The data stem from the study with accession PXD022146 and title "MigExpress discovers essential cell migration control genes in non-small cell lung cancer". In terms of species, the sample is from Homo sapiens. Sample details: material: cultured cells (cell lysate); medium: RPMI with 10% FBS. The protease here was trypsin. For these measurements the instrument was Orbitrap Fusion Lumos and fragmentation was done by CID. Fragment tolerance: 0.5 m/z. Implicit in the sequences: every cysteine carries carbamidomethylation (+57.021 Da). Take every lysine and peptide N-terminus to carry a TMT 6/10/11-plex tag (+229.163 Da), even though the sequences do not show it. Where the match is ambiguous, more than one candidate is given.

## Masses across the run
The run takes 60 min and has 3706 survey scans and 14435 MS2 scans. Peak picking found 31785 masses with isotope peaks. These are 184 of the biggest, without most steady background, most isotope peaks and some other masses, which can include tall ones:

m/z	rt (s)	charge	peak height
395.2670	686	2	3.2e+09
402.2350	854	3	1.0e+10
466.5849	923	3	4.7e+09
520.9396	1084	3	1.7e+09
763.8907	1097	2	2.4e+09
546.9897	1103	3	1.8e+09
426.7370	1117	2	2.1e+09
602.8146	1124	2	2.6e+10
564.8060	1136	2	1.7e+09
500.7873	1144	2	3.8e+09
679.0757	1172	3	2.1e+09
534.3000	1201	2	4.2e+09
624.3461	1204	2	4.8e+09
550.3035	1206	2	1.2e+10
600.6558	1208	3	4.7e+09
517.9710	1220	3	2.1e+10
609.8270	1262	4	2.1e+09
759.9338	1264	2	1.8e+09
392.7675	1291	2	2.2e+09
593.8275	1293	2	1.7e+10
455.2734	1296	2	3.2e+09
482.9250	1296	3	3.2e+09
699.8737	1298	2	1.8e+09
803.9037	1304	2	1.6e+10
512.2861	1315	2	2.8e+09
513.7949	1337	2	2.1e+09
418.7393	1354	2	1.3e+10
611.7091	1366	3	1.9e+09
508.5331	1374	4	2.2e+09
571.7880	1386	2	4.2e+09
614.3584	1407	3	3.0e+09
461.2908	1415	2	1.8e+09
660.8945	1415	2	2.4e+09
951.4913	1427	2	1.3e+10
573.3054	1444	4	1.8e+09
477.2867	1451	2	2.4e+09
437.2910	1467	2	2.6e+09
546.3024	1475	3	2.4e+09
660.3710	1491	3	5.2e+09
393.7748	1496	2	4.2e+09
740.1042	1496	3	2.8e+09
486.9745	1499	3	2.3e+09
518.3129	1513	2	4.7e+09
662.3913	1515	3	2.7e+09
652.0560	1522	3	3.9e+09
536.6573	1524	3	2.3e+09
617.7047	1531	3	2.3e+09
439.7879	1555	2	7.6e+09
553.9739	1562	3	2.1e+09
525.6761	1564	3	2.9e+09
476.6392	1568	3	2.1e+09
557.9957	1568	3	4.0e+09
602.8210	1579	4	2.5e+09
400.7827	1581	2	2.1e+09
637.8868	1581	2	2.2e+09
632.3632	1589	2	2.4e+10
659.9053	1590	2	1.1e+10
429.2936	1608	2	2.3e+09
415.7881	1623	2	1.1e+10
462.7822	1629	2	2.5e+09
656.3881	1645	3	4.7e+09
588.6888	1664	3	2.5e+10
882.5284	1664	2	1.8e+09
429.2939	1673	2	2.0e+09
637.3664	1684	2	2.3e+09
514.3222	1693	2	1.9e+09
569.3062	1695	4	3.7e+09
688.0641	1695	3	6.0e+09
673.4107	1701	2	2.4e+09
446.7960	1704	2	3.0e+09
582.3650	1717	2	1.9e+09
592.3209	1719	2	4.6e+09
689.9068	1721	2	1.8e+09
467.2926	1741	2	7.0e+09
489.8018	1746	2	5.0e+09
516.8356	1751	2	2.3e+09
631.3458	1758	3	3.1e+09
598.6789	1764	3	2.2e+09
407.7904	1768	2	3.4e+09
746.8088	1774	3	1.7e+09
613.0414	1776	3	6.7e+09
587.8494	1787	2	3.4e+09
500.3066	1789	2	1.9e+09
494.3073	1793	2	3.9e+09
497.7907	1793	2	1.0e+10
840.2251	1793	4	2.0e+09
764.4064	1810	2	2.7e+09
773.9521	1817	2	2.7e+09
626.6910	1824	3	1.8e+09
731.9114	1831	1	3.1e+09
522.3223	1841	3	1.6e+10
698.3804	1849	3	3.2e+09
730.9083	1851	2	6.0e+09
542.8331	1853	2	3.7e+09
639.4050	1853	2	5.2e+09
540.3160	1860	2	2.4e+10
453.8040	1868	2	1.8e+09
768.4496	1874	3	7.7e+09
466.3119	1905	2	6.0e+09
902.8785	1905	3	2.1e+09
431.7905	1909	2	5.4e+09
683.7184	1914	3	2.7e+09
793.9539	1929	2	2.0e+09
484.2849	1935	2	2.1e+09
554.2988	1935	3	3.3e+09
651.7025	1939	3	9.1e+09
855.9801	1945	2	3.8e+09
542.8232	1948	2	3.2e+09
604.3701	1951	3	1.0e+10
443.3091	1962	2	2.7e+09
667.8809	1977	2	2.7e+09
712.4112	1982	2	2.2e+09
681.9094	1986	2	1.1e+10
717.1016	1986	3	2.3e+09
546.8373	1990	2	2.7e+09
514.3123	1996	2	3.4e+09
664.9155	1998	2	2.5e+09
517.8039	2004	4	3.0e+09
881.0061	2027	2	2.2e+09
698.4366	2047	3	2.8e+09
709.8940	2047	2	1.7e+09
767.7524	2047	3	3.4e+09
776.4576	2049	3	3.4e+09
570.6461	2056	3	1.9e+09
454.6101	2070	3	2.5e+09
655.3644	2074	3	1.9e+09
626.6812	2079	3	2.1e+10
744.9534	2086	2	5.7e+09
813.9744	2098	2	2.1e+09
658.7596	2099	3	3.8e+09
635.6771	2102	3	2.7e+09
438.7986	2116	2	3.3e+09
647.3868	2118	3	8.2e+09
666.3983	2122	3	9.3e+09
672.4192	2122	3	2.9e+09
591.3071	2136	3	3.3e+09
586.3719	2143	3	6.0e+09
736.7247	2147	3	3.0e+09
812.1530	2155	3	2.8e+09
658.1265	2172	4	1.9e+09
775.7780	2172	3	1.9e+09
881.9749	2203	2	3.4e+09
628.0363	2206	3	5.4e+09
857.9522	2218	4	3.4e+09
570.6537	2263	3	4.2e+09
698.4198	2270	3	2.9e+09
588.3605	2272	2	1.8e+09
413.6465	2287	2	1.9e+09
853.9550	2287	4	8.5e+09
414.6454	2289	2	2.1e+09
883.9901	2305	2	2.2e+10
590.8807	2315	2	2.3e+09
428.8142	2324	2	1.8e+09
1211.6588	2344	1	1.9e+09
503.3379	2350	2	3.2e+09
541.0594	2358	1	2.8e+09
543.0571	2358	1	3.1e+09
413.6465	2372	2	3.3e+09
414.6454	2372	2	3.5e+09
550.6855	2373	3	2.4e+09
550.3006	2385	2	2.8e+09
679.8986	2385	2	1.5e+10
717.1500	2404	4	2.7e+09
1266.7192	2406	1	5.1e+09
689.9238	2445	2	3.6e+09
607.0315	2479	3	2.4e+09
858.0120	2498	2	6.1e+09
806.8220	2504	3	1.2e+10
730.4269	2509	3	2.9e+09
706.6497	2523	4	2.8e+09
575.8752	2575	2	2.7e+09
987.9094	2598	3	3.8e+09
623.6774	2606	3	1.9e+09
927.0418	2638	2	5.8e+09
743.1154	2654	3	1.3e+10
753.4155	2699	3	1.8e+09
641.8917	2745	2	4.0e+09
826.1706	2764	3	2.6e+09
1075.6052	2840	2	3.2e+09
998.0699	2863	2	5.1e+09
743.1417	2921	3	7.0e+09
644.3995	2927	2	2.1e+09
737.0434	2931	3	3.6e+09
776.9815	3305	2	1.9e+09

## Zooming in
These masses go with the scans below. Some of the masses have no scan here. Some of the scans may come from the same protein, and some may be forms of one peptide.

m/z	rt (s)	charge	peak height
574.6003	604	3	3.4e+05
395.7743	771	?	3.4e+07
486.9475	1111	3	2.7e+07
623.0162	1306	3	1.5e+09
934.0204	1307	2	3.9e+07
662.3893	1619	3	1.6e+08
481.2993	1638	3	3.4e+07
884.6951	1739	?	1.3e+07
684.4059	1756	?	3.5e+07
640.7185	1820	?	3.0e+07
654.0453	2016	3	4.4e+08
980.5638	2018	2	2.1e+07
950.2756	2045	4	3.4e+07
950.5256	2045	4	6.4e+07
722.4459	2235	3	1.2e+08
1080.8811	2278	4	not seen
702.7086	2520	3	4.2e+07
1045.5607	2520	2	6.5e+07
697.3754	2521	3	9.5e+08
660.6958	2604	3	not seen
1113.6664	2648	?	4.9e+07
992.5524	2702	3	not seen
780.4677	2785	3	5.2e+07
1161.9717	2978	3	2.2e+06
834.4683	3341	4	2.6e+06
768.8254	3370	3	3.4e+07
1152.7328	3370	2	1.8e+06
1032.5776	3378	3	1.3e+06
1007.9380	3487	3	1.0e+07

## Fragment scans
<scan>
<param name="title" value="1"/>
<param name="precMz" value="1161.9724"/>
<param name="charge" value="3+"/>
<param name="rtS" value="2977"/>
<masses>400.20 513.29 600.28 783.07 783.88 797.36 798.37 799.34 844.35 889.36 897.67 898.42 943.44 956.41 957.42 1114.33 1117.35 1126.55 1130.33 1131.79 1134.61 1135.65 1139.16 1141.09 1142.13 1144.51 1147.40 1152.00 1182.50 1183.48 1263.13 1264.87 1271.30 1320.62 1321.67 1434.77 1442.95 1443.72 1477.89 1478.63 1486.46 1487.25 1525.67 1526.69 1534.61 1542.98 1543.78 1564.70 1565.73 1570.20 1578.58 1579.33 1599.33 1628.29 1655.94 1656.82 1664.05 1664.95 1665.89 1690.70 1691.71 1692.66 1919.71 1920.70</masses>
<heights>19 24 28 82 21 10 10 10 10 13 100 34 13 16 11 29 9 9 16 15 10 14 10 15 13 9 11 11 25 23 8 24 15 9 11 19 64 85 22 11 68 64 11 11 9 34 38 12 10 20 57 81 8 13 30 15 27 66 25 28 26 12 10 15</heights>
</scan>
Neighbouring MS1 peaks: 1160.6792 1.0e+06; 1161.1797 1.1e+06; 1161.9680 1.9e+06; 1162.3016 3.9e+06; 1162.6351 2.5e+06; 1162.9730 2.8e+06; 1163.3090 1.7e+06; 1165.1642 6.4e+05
Interpretation: VAISPFVCLSGNTDNDLLRPETINQVILR [high, 90%]
Identified fragments:
y8: 956.41
y10: 1182.50
y13: 1564.70
y13 2+: 783.07
y15 2+: 897.67
y20 2+: 1134.61
y22 2+: 1271.30
y25 2+: 1442.95
y26 2+: 1486.46
y27 2+: 1542.98
y28 2+: 1578.58
b2: 400.20
b3: 513.29
b4: 600.28
b6: 844.35
b7: 943.44
b14: 1690.70
b16: 1919.71
b19 2+: 1152.00
b21 2+: 1264.87
b27 2+: 1599.33
y11-NH3: 1321.67
y12-NH3: 1434.77
y22-NH3 2+: 1263.13
y23 2+ or y11-H2O: 1320.62
y8 iso1: 957.42
y10 iso1: 1183.48
y13 iso1: 1565.73
b14 iso1: 1691.71
b16 iso1: 1920.70

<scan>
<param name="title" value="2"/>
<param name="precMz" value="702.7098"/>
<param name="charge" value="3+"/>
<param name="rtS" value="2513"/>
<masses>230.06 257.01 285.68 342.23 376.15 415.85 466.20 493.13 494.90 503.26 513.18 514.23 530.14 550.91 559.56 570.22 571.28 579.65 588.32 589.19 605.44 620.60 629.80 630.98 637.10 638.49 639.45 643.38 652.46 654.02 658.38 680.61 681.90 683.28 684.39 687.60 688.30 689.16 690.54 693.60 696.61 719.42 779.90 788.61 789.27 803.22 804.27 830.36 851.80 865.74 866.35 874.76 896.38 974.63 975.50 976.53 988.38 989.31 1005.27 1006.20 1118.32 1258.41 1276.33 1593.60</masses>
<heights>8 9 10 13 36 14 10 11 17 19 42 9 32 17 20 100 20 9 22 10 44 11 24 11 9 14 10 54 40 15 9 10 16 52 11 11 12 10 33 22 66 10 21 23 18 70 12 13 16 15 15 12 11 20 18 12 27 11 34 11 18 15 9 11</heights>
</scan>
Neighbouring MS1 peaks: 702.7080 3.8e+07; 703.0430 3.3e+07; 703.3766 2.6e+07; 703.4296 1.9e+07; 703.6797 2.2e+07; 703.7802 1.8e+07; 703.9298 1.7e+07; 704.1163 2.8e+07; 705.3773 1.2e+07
Interpretation: QGDTGDW[Oxidation]IGTFLGHK [moderate, 75%]
Identified fragments:
y1: 376.15
y2: 513.18
y2 2+: 257.01
y3: 570.22
y3 2+: 285.68
y4: 683.28
y4 2+: 342.23
y5: 830.36
y5 2+: 415.85
y6 2+: 466.20
y7: 988.38
y7 2+: 494.90
y9 2+: 652.46
y12 2+: 789.27
y14 2+: 874.76
b3: 530.14
b5: 688.30
b6: 803.22
b7: 1005.27
b7 2+: 503.26
b8: 1118.32
b8 2+: 559.56
b9 2+: 588.32
b10: 1276.33
b13: 1593.60
b14 2+: 865.74
y9-H2O 2+: 643.38
y12-H2O 2+: 779.90
b10-H2O: 1258.41
b10-H2O 2+: 629.80
precursor-H2O 3+: 696.61
y2 iso1: 514.23
y3 iso1: 571.28
y4 iso1: 684.39
b6 iso1: 804.27
y7 iso1: 989.31
b7 iso1: 1006.20

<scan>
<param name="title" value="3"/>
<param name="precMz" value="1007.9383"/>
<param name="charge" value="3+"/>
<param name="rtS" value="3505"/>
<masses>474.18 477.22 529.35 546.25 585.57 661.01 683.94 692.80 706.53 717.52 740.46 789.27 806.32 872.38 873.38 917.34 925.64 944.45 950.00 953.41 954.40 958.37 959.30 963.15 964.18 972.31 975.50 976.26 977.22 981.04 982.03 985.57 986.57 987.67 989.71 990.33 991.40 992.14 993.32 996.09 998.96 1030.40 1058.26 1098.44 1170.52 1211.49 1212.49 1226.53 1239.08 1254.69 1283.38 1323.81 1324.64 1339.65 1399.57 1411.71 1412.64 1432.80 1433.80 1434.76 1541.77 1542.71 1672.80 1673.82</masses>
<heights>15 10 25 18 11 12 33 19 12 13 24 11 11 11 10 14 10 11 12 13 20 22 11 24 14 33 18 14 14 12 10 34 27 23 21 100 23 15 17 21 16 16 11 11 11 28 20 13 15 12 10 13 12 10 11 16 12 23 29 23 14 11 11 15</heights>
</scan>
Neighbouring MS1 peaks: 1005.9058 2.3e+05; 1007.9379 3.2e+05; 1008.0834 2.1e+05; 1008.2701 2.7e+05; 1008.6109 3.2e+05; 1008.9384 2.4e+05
Interpretation: ASASPSLDVLITLLSLGSNGYKK [high, 90%]
Identified fragments:
y4: 953.41
y4 2+: 477.22
y7: 1211.49
y9: 1411.71
y9 2+: 706.53
y19 2+: 1239.08
b4: 546.25
b8: 958.37
b10: 1170.52
b12 2+: 692.80
b22 2+: 1323.81
b12-H2O 2+: 683.94
b13-H2O 2+: 740.46
b17-H2O 2+: 925.64
b8 iso1: 959.30
y7 iso1: 1212.49
y9 iso1: 1412.64

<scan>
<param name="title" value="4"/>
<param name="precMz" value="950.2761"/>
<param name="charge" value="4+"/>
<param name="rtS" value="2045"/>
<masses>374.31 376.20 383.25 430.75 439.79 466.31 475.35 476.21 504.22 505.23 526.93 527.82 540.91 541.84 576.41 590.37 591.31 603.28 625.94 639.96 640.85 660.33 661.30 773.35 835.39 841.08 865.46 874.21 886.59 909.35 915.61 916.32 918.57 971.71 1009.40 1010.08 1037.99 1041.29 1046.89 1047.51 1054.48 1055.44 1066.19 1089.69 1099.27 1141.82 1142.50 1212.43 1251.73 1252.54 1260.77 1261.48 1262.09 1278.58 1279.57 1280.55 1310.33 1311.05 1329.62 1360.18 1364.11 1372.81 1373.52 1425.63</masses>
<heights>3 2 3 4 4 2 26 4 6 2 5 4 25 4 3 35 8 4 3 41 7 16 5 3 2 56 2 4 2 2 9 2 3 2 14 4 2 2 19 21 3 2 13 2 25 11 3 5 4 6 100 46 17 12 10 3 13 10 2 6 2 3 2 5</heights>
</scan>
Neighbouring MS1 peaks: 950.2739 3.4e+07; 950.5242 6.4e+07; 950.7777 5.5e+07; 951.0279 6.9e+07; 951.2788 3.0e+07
Interpretation: VPTHTLAMVVPPQEPDRTSQENSPALLGVQK [very high, 99%]
Identified fragments:
y1: 376.20
y2: 504.22
y3: 603.28
y4: 660.33
y5: 773.35
y6: 886.59
y8: 1054.48
y21 2+: 1260.77
y21 3+: 841.08
y22 2+: 1310.33
b5 2+: 383.25
b6 2+: 439.79
b7 2+: 475.35
b8 2+: 540.91
b9 2+: 590.37
b10: 1278.58
b10 2+: 639.96
b23 2+: 1372.81
b23 3+: 915.61
b26 3+: 1009.40
b27 3+: 1046.89
b28 3+: 1066.19
y18 2+ or b29 3+: 1099.27
y9 or b30 3+: 1141.82
y2 iso1: 505.23
y4 iso1: 661.30
y8 iso1: 1055.44
b10 iso1: 1279.57

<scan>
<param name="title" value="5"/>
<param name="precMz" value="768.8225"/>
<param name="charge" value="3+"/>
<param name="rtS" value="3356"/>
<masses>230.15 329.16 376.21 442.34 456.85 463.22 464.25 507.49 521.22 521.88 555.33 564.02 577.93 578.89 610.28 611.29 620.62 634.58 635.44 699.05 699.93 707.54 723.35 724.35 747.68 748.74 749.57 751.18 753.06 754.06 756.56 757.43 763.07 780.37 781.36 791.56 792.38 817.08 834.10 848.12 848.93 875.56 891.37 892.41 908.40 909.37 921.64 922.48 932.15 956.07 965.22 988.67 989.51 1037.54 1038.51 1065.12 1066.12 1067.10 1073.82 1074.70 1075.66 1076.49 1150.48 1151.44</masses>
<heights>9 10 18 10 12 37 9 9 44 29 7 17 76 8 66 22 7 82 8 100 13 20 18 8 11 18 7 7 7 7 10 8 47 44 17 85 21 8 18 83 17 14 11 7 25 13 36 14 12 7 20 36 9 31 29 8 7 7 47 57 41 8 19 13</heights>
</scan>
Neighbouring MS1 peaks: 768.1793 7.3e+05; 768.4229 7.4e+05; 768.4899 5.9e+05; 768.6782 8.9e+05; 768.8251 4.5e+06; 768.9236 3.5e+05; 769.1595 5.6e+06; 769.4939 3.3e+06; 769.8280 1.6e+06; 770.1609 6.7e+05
Interpretation: VLLKEILEQGLFSK [very high, 99%]
Identified fragments:
y1: 376.21
y2: 463.22
y3: 610.28
y4: 723.35
y5: 780.37
y6: 908.40
y7: 1037.54
y8: 1150.48
y11 2+: 875.56
y12 2+: 932.15
y13 2+: 988.67
b1: 329.16
b2: 442.34
b3: 555.33
b4 2+: 456.85
b5 2+: 521.22
b6 2+: 577.93
b7 2+: 634.58
b8 2+: 699.05
b10 2+: 791.56
b11 2+: 848.12
b12 2+: 921.64
b13 2+: 965.22
y6-NH3: 891.37
b9-H2O 2+: 754.06
b13-H2O 2+: 956.07
y2 iso1: 464.25
y3 iso1: 611.29
y4 iso1: 724.35
y5 iso1: 781.36
y6-NH3 iso1: 892.41
y6 iso1: 909.37
y8 iso1: 1151.44

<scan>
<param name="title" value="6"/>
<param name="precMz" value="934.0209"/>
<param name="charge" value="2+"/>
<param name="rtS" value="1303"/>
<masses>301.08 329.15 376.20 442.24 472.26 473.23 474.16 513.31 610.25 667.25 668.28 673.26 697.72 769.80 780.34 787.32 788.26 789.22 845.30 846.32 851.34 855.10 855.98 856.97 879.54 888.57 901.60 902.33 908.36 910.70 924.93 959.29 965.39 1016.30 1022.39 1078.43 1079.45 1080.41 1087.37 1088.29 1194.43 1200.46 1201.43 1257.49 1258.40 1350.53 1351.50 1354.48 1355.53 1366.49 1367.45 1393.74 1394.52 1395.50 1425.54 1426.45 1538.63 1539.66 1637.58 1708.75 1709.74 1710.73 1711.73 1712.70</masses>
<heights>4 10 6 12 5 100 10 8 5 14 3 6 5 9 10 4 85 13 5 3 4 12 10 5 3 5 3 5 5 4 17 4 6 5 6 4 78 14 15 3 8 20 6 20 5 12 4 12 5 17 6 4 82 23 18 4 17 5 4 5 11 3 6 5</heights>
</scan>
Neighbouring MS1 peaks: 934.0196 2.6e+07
Interpretation: VIACDGGGGALGHPK [very high, 99%]
Identified fragments:
y1: 376.20
y2: 473.23
y3: 610.25
y4: 667.25
y5: 780.34
y6: 851.34
y7: 908.36
y8: 965.39
y9: 1022.39
y10: 1079.45
y11: 1194.43
y12: 1354.48
y13: 1425.54
y14: 1538.63
y14 2+: 769.80
b1: 329.15
b2: 442.24
b3: 513.31
b4: 673.26
b5: 788.26
b6: 845.30
b7: 902.33
b8: 959.29
b9: 1016.30
b10: 1087.37
b11: 1200.46
b12: 1257.49
b13: 1394.52
b13 2+: 697.72
a1: 301.08
a13: 1366.49
precursor-H2O 2+: 924.93
y2 iso1: 474.16
y4 iso1: 668.28
b5 iso1: 789.22
b6 iso1: 846.32
y10 iso1: 1080.41
b10 iso1: 1088.29
b11 iso1: 1201.43
b12 iso1: 1258.40
y12 iso1: 1355.53
b13 iso1: 1395.50
y13 iso1: 1426.45
y14 iso1: 1539.66

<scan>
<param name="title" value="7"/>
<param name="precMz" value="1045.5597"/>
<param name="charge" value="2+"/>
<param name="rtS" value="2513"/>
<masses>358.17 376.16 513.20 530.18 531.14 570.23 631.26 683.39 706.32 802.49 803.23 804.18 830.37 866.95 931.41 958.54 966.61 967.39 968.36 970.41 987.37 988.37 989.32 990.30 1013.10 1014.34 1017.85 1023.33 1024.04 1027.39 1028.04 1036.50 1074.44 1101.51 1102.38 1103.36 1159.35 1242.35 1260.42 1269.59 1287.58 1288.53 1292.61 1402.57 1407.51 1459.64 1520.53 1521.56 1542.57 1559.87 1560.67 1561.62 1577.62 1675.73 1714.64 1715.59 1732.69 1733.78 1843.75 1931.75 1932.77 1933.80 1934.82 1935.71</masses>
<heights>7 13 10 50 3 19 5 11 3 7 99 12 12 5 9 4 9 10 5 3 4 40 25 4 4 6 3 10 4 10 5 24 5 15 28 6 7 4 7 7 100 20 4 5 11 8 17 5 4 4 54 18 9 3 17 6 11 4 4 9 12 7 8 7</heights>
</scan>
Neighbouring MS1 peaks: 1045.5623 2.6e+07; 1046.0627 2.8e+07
Interpretation: QGDTGDWIGTFLGHK [very high, 99%]
Identified fragments:
y1: 376.16
y2: 513.20
y3: 570.23
y4: 683.39
y5: 830.37
y6: 931.41
y7: 988.37
y8: 1101.51
y9: 1287.58
y10: 1402.57
y11: 1459.64
y12: 1560.67
y13: 1675.73
y14: 1732.69
y14 2+: 866.95
b3: 530.18
b4: 631.26
b6: 803.23
b7: 989.32
b8: 1102.38
b9: 1159.35
b10: 1260.42
b11: 1407.51
b12: 1520.53
b13: 1577.62
b14: 1714.64
y7-H2O: 970.41
y9-H2O: 1269.59
b10-H2O: 1242.35
a8: 1074.44
precursor-H2O 2+: 1036.50
b3 iso1: 531.14
b6 iso1: 804.18
b7 iso1: 990.30
b8 iso1: 1103.36
y9 iso1: 1288.53
b12 iso1: 1521.56
y12 iso1: 1561.62
b14 iso1: 1715.59
y14 iso1: 1733.78

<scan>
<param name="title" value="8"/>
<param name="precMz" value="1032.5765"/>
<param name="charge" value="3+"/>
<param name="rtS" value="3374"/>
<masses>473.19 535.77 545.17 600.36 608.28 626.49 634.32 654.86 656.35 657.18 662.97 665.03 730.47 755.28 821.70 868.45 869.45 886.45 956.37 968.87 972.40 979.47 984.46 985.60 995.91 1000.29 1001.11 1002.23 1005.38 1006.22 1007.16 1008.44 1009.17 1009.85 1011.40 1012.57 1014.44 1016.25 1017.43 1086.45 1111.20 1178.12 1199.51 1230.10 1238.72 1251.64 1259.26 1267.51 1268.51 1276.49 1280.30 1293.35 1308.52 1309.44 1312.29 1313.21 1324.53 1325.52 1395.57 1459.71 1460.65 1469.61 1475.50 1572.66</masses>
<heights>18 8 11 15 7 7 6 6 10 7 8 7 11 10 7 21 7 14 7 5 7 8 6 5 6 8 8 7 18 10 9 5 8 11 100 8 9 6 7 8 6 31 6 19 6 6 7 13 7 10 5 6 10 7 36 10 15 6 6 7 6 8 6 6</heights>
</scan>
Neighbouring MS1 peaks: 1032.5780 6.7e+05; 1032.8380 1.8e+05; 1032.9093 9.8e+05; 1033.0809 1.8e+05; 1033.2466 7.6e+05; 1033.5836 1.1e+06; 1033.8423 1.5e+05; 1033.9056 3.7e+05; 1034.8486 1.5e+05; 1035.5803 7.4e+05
Interpretation: VSEPLLW[Oxidation]ELFLQAGPVVNTHM[Oxidation]PK [moderate, 70%]
Identified fragments:
y2: 473.19
y6: 972.40
y9: 1267.51
y9 2+: 634.32
y10: 1324.53
y10 2+: 662.97
y11: 1395.57
y20 2+: 1276.49
b3: 545.17
b5: 755.28
b6: 868.45
b7 2+: 535.77
b8: 1199.51
b8 2+: 600.36
b10: 1459.71
b10 2+: 730.47
b11: 1572.66
b13 2+: 886.45
b20 2+: 1238.72
b21 2+: 1312.29
b20-NH3 2+ or b20-H2O 2+: 1230.10
b6 iso1: 869.45
y9 iso1: 1268.51
y10 iso1: 1325.52
b10 iso1: 1460.65

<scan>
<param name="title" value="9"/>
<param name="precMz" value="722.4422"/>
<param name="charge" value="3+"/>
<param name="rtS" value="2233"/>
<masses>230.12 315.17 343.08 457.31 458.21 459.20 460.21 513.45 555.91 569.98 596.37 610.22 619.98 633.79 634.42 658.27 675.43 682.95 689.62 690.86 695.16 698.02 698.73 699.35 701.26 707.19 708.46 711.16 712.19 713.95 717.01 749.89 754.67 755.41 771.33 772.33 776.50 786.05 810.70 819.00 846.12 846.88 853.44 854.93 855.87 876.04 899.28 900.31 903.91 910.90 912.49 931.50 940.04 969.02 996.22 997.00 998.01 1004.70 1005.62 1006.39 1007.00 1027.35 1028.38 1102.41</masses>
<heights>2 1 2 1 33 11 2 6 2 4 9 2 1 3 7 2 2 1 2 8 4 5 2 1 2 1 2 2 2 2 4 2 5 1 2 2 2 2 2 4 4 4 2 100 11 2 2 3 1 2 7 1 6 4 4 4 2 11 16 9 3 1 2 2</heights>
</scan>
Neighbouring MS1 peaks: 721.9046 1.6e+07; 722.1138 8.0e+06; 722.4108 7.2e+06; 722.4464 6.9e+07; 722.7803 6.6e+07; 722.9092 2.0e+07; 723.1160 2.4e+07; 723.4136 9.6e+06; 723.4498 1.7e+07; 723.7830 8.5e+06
Interpretation: LDPLKLQQLQNQIR [high, 90%]
Identified fragments:
y5: 658.27
y12 2+: 854.93
b1: 343.08
b2: 458.21
b8 2+: 698.02
b9 2+: 754.67
b13 2+: 996.22
b2 iso1: 459.20

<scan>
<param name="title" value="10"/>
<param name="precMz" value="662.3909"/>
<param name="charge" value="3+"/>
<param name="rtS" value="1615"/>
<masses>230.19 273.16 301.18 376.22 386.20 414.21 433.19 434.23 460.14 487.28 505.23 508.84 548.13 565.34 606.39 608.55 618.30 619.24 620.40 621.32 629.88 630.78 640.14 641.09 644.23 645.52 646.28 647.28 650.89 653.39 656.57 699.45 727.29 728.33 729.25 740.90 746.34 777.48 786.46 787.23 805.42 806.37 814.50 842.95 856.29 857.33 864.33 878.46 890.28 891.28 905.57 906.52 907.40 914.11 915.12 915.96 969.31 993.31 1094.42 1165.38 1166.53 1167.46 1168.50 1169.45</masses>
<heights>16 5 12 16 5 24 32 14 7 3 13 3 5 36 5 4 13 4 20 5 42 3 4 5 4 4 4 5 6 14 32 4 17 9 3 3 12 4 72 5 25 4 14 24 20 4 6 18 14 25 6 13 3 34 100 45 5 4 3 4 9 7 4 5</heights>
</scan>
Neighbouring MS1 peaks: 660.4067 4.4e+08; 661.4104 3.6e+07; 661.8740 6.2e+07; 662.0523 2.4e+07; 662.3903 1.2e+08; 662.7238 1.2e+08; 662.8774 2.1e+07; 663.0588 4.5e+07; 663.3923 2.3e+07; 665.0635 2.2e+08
Interpretation: ALPSEELNRQLEK [very high, 99%]
Identified fragments:
y1: 376.22
y2: 505.23
y3: 618.30
y4: 746.34
y6 2+: 508.84
y7 2+: 565.34
y8 2+: 629.88
y11 2+: 786.46
y12 2+: 842.95
b1: 301.18
b2: 414.21
b5: 727.29
b6: 856.29
b9 2+: 620.40
b11 2+: 740.90
b12 2+: 805.42
y2-H2O: 487.28
a1: 273.16
a2: 386.20
precursor-H2O 3+: 656.57
y3 iso1: 619.24
b6 iso1: 857.33

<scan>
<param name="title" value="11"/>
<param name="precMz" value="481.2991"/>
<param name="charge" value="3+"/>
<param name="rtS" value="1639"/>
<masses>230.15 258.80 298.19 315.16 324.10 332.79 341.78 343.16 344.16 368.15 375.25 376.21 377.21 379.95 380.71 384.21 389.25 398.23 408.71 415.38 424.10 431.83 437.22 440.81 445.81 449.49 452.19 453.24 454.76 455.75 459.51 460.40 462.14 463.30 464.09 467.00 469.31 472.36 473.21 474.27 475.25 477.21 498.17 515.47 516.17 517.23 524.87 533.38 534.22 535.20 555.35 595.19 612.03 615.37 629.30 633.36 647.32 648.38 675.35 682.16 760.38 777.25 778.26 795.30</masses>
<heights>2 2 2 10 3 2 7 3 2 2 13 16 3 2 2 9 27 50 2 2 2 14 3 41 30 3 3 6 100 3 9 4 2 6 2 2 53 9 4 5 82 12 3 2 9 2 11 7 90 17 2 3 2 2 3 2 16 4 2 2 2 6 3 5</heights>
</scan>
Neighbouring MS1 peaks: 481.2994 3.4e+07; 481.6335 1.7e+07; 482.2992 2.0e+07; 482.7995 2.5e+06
Interpretation: LHN[Deamidated]SLIGTK [high, 95%]
Identified fragments:
y1: 376.21
y2: 477.21
y3: 534.22
y4: 647.32
y4 2+: 324.10
b1: 343.16
b3: 595.19
b4 2+: 341.78
b5: 795.30
b5 2+: 398.23
b6 2+: 454.76
y3-H2O: 516.17
b5-H2O 2+: 389.25
b6-H2O 2+: 445.81
b8-H2O 2+: 524.87
a2: 452.19
a1 or y4-H2O 2+: 315.16
precursor-H2O 3+: 475.25
y1 iso1: 377.21
y3 iso1: 535.20
y4 iso1: 648.38

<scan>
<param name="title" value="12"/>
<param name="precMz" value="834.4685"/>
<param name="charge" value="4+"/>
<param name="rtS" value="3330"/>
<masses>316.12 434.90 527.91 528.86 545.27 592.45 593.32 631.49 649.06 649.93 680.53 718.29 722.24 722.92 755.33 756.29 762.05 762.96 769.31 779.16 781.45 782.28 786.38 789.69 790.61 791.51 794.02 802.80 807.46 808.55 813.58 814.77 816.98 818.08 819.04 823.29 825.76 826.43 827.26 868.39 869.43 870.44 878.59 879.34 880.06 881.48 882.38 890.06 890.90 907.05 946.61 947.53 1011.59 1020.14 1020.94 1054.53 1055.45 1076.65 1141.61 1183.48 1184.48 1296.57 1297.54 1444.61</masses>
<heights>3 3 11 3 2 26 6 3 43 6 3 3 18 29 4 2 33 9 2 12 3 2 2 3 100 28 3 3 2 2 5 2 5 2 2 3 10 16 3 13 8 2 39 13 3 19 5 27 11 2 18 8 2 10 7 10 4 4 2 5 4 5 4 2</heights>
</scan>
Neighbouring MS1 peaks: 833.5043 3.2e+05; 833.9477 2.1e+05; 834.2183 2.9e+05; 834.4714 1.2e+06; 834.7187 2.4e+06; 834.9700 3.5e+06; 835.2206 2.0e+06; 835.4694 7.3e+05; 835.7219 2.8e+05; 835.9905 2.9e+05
Interpretation: VSEPLLWELFLQAGPVVNTHMPKDR [high, 90%]
Identified fragments:
y11 2+: 762.05
y12 2+: 790.61
y13 2+: 826.43
y14 2+: 890.06
y16 2+: 1020.14
y17 2+: 1076.65
b3: 545.27
b6: 868.39
b8: 1183.48
b8 2+: 592.45
b9 2+: 649.06
b11 2+: 779.16
b13 2+: 878.59
y15 2+ or b15-H2O 2+: 946.61
b7 or b17 2+: 1054.53
b6 iso1: 869.43
b8 iso1: 1184.48

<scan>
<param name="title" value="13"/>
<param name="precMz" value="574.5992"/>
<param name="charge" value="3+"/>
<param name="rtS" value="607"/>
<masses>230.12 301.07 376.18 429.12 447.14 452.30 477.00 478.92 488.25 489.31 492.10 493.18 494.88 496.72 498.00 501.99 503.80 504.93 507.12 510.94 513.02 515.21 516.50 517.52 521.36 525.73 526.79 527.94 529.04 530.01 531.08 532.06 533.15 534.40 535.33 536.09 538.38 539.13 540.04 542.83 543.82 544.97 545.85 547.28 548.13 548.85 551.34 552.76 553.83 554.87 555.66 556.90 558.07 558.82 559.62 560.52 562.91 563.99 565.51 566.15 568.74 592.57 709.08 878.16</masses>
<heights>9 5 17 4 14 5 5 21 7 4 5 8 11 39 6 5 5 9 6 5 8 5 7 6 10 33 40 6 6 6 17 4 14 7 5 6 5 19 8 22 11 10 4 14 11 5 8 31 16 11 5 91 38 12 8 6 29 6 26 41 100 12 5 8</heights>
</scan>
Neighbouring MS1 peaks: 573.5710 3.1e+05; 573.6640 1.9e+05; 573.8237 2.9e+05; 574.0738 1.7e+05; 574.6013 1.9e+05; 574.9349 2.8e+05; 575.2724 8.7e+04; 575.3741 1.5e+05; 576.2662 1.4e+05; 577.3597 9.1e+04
Interpretation: not identified

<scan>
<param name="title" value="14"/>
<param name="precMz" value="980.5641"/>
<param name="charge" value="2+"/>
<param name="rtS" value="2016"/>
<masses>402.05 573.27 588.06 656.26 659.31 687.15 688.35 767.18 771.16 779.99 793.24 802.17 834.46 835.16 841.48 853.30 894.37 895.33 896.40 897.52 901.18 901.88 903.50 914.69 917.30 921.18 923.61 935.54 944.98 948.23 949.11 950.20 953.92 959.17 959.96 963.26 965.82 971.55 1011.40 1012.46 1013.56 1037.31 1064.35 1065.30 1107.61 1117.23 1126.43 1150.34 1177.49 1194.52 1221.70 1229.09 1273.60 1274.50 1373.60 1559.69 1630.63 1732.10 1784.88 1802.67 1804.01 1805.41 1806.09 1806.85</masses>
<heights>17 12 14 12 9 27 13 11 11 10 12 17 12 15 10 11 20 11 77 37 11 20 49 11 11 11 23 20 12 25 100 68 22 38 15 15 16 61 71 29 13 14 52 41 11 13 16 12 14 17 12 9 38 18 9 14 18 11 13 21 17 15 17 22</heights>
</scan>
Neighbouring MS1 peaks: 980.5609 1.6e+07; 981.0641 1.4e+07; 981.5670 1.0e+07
Interpretation: TAWVFDDKYK [very high, 99%]
Identified fragments:
y3: 896.40
y4: 1011.40
y5: 1126.43
y6: 1273.60
y8 2+: 779.99
b2: 402.05
b3: 588.06
b4: 687.15
b7: 1064.35
a4: 659.31
precursor-H2O 2+: 971.55
b4 iso1: 688.35
y3 iso1: 897.52
y4 iso1: 1012.46
b7 iso1: 1065.30
y6 iso1: 1274.50

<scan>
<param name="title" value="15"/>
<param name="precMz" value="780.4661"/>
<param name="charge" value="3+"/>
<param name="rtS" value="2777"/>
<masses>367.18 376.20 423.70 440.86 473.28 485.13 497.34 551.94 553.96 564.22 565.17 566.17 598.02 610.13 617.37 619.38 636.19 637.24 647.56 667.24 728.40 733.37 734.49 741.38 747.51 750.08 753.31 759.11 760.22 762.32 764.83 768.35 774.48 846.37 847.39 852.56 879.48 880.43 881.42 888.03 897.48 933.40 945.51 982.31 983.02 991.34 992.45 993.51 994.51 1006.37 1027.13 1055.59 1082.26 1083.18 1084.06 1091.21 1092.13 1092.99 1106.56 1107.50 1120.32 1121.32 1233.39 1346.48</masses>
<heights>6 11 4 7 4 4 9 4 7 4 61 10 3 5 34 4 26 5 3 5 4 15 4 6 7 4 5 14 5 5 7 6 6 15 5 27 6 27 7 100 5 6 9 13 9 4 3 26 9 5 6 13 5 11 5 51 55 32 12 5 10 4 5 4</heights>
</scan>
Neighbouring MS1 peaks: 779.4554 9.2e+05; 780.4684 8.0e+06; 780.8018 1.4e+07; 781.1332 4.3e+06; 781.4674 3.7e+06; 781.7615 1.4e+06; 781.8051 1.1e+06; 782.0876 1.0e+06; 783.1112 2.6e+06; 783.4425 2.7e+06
Interpretation: GYDAPLCNLLLFKK [very high, 99%]
Identified fragments:
y1: 376.20
y2: 733.37
y3: 880.43
y3 2+: 440.86
y4: 993.51
y4 2+: 497.34
y5: 1106.56
y7 2+: 667.24
y8 2+: 747.51
y10 2+: 852.56
y11 2+: 888.03
y12 2+: 945.51
y13 2+: 1027.13
b3: 565.17
b4: 636.19
b6: 846.37
b7: 1006.37
b8: 1120.32
b9: 1233.39
b9 2+: 617.37
b10: 1346.48
b13 2+: 982.31
b3 iso1: 566.17
b4 iso1: 637.24
y2 iso1: 734.49
b6 iso1: 847.39
y3 iso1: 881.42
y4 iso1: 994.51
y5 iso1: 1107.50
b8 iso1: 1121.32

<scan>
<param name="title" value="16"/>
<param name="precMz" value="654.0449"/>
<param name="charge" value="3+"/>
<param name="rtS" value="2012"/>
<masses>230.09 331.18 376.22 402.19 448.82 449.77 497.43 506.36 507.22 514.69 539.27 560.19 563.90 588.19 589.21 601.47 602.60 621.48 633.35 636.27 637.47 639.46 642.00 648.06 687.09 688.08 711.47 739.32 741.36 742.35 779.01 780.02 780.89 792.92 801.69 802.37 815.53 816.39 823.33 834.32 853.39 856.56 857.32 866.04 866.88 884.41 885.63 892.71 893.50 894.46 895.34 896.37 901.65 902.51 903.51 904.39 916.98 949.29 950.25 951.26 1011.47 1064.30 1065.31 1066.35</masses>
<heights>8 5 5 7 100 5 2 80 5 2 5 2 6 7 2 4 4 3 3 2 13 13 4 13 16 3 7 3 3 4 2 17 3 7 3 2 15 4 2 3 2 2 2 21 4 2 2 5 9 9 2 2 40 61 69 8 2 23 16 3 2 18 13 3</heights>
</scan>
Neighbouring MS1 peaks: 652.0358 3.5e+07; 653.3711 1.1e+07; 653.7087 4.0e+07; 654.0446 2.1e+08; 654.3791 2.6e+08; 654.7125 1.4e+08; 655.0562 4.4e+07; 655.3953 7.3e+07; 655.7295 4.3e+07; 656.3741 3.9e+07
The same neutral mass as scan 14, in a different charge state and at about the same time. Shared peaks include that scan's b2, b3, b7, y4 and y8 2+.
Interpretation: TAWVFDDKYK [very high, 99%]
Identified fragments:
y2: 539.27
y3 2+: 448.82
y4: 1011.47
y4 2+: 506.36
y5 2+: 563.90
y6 2+: 637.47
y8 2+: 780.02
y9 2+: 815.53
b1: 331.18
b2: 402.19
b3: 588.19
b5: 834.32
b6: 949.29
b7: 1064.30
b8 2+: 711.47
b9 2+: 792.92
b4 or y7 2+: 687.09
precursor-H2O 3+: 648.06
b3 iso1: 589.21
b6 iso1: 950.25
b7 iso1: 1065.31

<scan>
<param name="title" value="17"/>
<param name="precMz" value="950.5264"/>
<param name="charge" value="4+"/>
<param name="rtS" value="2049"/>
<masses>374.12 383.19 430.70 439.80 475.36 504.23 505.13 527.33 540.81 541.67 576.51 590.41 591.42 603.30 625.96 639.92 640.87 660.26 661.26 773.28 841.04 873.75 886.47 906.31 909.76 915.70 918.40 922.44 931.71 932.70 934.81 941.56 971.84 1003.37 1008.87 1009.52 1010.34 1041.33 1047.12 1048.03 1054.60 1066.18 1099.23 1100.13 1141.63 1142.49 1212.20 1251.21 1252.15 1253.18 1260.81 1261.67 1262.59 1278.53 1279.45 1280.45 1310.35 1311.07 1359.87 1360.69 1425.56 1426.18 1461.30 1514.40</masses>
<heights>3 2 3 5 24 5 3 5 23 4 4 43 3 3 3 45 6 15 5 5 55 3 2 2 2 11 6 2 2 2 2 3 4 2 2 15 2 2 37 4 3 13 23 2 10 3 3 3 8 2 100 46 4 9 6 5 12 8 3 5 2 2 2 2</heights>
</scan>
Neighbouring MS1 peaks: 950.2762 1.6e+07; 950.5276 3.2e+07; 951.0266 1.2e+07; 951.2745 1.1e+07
Interpretation: VPTHTLAMVVPPQEPDRTSQENSPALLGVQK isolated at M+1 [high, 90%]
Identified fragments:
y2: 504.23
y3: 603.30
y4: 660.26
y5: 773.28
y6: 886.47
y8: 1054.60
y9: 1141.63
y20 2+: 1212.20
y21 2+: 1260.81
y21 3+: 841.04
y22 2+: 1310.35
y23 2+: 1359.87
b3: 527.33
b5 2+: 383.19
b6 2+: 439.80
b7 2+: 475.36
b8 2+: 540.81
b9 2+: 590.41
b10: 1278.53
b10 2+: 639.92
b23 3+: 915.70
b26 3+: 1009.52
b27 3+: 1047.12
b28 3+: 1066.18
y18 2+ or b29 3+: 1099.23
y21-NH3 2+ or y21-H2O 2+: 1252.15
y4 iso1: 661.26
y9 iso1: 1142.49
b10 iso1: 1279.45

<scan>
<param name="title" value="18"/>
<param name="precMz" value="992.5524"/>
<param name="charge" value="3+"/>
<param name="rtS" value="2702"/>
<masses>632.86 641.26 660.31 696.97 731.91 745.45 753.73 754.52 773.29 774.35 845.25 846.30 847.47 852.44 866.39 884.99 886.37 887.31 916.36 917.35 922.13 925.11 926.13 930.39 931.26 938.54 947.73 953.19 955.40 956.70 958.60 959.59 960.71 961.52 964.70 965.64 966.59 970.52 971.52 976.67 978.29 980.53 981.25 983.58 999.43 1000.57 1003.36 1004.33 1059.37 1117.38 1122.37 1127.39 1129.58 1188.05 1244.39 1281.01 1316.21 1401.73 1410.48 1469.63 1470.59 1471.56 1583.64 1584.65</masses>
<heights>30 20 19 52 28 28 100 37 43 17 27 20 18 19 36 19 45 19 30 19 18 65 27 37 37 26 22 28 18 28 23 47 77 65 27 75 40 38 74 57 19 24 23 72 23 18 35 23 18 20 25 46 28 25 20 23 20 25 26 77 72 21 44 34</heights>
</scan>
Interpretation: TVTELILQHQNPQQLSSNLWAAVR [very high, 99%]
Identified fragments:
y8: 916.36
y9: 1003.36
y11: 1244.39
y13: 1469.63
y14: 1583.64
y16 2+: 925.11
b4: 660.31
b5: 773.29
b6: 886.37
b7: 999.43
b8: 1127.39
b9 2+: 632.86
b10 2+: 696.97
b11 2+: 753.73
b13 2+: 866.39
b14 2+: 930.39
b19 2+: 1188.05
b20 2+: 1281.01
b21 2+: 1316.21
b5 iso1: 774.35
b6 iso1: 887.31
y8 iso1: 917.35
b7 iso1: 1000.57
y9 iso1: 1004.33
y13 iso1: 1470.59
y14 iso1: 1584.65

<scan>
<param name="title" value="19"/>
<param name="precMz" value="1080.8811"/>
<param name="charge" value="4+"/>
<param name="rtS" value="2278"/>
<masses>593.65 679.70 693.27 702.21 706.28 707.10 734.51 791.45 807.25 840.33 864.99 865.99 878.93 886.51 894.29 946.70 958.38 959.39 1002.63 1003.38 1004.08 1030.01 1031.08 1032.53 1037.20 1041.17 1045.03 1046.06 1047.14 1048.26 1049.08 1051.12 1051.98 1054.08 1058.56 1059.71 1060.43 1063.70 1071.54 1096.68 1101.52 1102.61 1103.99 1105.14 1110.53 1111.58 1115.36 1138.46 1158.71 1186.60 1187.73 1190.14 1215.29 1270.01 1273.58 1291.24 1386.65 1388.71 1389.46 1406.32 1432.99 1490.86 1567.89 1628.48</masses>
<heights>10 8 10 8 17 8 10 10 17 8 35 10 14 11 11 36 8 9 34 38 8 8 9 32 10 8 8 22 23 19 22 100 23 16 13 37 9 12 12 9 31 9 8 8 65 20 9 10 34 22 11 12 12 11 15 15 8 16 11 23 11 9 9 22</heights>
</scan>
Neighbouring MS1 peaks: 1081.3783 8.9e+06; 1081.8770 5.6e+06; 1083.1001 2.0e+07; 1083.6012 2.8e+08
Interpretation: IAPTKNEQQLFYISQPGSSVVTSLSPGEAVKK [high, 90%]
Identified fragments:
y5: 1032.53
y7: 1186.60
y8: 1273.58
y9: 1386.65
y16 2+: 1002.63
y17 2+: 1051.12
y18 2+: 1115.36
y19 2+: 1158.71
y20 2+: 1215.29
y24 2+: 1490.86
b10 2+: 791.45
b12 2+: 946.70
b13 2+: 1003.38
b15 2+: 1110.53
b25 2+: 1567.89
y4-NH3: 886.51
y6-H2O: 1071.54
b11 2+ or y21 3+: 864.99

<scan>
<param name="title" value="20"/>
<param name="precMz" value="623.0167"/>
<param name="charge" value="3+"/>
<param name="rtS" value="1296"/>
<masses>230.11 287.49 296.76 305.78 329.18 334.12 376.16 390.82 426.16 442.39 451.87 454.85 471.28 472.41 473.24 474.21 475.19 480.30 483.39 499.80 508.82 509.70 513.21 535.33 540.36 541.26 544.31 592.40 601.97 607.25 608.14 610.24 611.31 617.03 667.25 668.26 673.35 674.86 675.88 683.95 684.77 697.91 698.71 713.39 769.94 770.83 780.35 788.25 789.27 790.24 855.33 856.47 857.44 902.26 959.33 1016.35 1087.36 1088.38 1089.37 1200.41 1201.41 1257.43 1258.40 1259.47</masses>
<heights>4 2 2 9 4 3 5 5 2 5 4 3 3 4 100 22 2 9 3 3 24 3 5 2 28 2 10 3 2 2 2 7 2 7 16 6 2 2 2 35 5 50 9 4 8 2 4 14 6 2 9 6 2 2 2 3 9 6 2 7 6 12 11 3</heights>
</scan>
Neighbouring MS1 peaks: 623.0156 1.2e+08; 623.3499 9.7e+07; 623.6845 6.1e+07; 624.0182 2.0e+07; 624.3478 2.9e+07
Same neutral mass as scan 6, at another charge and at about the same time. The peaks in common include that scan's b12, b13 2+, y1, y2, y3, y4, y5 and y14 2+.
Interpretation: VIACDGGGGALGHPK [very high, 99%]
Identified fragments:
y1: 376.16
y2: 473.24
y3: 610.24
y3 2+: 305.78
y4: 667.25
y4 2+: 334.12
y5: 780.35
y6 2+: 426.16
y7 2+: 454.85
y10 2+: 540.36
y13 2+: 713.39
y14 2+: 769.94
b1: 329.18
b3: 513.21
b5: 788.25
b7: 902.26
b8: 959.33
b8 2+: 480.30
b9: 1016.35
b9 2+: 508.82
b10: 1087.36
b10 2+: 544.31
b11: 1200.41
b12: 1257.43
b13 2+: 697.91
y2 iso1: 474.21
y3 iso1: 611.31
y4 iso1: 668.26
b5 iso1: 789.27
b10 iso1: 1088.38
b11 iso1: 1201.41
b12 iso1: 1258.40

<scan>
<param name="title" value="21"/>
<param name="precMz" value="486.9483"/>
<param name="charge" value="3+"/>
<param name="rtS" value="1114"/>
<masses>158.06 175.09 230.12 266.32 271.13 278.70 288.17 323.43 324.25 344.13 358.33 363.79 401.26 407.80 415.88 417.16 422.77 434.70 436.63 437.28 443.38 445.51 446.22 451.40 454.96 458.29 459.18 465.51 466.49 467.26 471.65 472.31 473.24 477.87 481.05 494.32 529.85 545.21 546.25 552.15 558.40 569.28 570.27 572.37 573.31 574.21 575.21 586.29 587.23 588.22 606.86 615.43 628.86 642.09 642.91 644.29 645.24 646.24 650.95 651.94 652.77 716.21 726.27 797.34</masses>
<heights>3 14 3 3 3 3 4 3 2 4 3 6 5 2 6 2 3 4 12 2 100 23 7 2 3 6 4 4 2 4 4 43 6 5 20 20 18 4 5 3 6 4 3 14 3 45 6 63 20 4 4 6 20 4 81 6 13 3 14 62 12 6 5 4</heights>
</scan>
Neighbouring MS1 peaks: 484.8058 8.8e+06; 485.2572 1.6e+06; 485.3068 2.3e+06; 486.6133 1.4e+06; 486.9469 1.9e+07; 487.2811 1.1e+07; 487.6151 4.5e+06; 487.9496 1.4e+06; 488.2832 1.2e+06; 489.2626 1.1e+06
Interpretation: NTEAARDAILR [very high, 99%]
Identified fragments:
y1: 175.09
y2: 288.17
y3: 401.26
y4: 472.31
y7 2+: 407.80
y8 2+: 443.38
b1: 344.13
b3: 574.21
b4: 645.24
b5: 716.21
b6 2+: 436.63
b7 2+: 494.32
b8 2+: 529.85
b9 2+: 586.29
b10 2+: 642.91
y1-NH3: 158.06
y2-NH3: 271.13
a2: 417.16
a3: 546.25
precursor-H2O 3+: 481.05
y4 iso1: 473.24
b3 iso1: 575.21
b4 iso1: 646.24

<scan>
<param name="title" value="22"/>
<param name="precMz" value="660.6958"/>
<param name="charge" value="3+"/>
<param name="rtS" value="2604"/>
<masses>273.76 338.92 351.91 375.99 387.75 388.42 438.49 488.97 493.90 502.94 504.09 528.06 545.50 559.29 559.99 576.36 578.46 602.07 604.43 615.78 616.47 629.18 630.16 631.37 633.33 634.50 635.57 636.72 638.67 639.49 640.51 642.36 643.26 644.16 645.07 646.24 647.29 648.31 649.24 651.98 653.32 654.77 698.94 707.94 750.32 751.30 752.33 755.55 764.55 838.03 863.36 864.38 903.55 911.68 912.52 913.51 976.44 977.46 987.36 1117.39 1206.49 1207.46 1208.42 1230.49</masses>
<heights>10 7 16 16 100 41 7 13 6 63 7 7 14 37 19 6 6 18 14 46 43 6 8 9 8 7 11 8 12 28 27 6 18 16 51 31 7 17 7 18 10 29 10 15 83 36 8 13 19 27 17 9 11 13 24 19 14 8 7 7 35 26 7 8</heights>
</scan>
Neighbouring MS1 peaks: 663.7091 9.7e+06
Interpretation: CRIDTEILPSLFMR [very high, 99%]
Identified fragments:
y5: 653.32
y6: 750.32
y7: 863.36
y8: 976.44
y8 2+: 488.97
y10: 1206.49
b2 2+: 273.76
b4 2+: 387.75
b5 2+: 438.49
b6 2+: 502.94
b7: 1117.39
b7 2+: 559.29
b8: 1230.49
b8 2+: 615.78
b10 2+: 707.94
b11 2+: 764.55
b12 2+: 838.03
b13 2+: 903.55
b2-H2O: 528.06
b3-NH3: 642.36
b6-NH3: 987.36
b10-H2O 2+: 698.94
b11-H2O 2+: 755.55
a3: 631.37
precursor-H2O 3+: 654.77
y6 iso1: 751.30
y7 iso1: 864.38
y8 iso1: 977.46
y10 iso1: 1207.46

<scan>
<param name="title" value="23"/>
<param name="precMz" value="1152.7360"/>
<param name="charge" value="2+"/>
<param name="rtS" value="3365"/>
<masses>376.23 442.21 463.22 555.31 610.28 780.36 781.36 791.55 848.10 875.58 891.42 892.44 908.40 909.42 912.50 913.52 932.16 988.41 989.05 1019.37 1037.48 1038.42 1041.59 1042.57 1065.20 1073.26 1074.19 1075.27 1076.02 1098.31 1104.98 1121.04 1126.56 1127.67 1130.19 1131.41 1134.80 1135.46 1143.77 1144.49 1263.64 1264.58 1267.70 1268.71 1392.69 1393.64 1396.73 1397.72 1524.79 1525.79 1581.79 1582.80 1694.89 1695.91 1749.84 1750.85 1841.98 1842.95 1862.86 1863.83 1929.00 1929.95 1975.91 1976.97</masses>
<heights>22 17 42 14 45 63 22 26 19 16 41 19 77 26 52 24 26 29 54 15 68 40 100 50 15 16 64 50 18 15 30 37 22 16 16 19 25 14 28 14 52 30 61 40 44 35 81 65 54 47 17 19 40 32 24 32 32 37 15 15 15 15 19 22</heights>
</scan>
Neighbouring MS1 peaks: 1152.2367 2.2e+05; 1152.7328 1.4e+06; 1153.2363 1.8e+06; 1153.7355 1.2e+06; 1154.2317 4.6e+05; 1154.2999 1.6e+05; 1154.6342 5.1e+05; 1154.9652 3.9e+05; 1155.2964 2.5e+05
Same neutral mass as scan 5, in a different charge state and at about the same time. The peaks in common include that scan's y2, y3, y5, y6, y7, y11 2+, y12 2+ and y13 2+.
Interpretation: VLLKEILEQGLFSK [very high, 99%]
Identified fragments:
y1: 376.23
y2: 463.22
y3: 610.28
y5: 780.36
y6: 908.40
y7: 1037.48
y9: 1263.64
y10: 1392.69
y11: 1749.84
y11 2+: 875.58
y12 2+: 932.16
y13 2+: 989.05
b2: 442.21
b3: 555.31
b4: 912.50
b5: 1041.59
b7: 1267.70
b8: 1396.73
b9: 1524.79
b10: 1581.79
b10 2+: 791.55
b11: 1694.89
b11 2+: 848.10
b12: 1841.98
b13: 1929.00
y6-NH3: 891.42
y7-H2O: 1019.37
precursor-H2O 2+: 1143.77
y5 iso1: 781.36
y6-NH3 iso1: 892.44
y6 iso1: 909.42
b4 iso1: 913.52
y7 iso1: 1038.42
b5 iso1: 1042.57
y9 iso1: 1264.58
b7 iso1: 1268.71
y10 iso1: 1393.64
b8 iso1: 1397.72
b9 iso1: 1525.79
b10 iso1: 1582.80
b11 iso1: 1695.91
y11 iso1: 1750.85
b12 iso1: 1842.95
b13 iso1: 1929.95

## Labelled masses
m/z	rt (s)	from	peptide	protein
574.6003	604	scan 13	not assigned	-
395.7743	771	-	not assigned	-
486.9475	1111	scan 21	NTEAARDAILR	HDLBP
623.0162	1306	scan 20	VIACDGGGGALGHPK	NDUFS6
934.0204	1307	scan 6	VIACDGGGGALGHPK	NDUFS6
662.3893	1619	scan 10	ALPSEELNRQLEK	EIF4G1
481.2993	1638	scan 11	LHN[Deamidated]SLIGTK	HDLBP
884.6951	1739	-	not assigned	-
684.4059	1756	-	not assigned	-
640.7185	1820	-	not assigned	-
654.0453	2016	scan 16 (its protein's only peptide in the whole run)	TAWVFDDKYK	EIF2S1 (rests on one peptide)
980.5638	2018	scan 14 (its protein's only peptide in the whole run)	TAWVFDDKYK	EIF2S1 (rests on one peptide)
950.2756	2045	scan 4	VPTHTLAMVVPPQEPDRTSQENSPALLGVQK	ANKHD1
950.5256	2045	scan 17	VPTHTLAMVVPPQEPDRTSQENSPALLGVQK isolated at M+1	ANKHD1
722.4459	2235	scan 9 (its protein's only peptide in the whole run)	LDPLKLQQLQNQIR	PALLD (rests on one peptide)
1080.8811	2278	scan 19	IAPTKNEQQLFYISQPGSSVVTSLSPGEAVKK	MRE11
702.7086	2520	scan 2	QGDTGDW[Oxidation]IGTFLGHK (uncertain)	STRAP, if the peptide is right
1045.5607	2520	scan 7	QGDTGDWIGTFLGHK	STRAP
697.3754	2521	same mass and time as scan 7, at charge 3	QGDTGDWIGTFLGHK	STRAP
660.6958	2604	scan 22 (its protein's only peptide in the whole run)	CRIDTEILPSLFMR	MED16 (rests on one peptide)
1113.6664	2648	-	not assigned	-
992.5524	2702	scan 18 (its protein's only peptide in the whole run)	TVTELILQHQNPQQLSSNLWAAVR	RC3H1 (rests on one peptide)
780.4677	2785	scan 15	GYDAPLCNLLLFKK	ACSL4
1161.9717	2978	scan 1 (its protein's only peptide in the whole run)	VAISPFVCLSGNTDNDLLRPETINQVILR	DDX60L (rests on one peptide)
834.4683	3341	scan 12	VSEPLLWELFLQAGPVVNTHMPKDR	SF3B4
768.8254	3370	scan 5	VLLKEILEQGLFSK	HTATIP2
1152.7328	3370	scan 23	VLLKEILEQGLFSK	HTATIP2
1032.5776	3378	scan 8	VSEPLLW[Oxidation]ELFLQAGPVVNTHM[Oxidation]PK (uncertain)	SF3B4, if the peptide is right
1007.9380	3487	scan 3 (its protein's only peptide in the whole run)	ASASPSLDVLITLLSLGSNGYKK	SEPSECS (rests on one peptide)

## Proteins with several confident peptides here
- Scans 11 and 21: 2 peptides of Vigilin (HDLBP, Q00341). These scans cover residues 664-672 and 1109-1119 of its 1268 residues.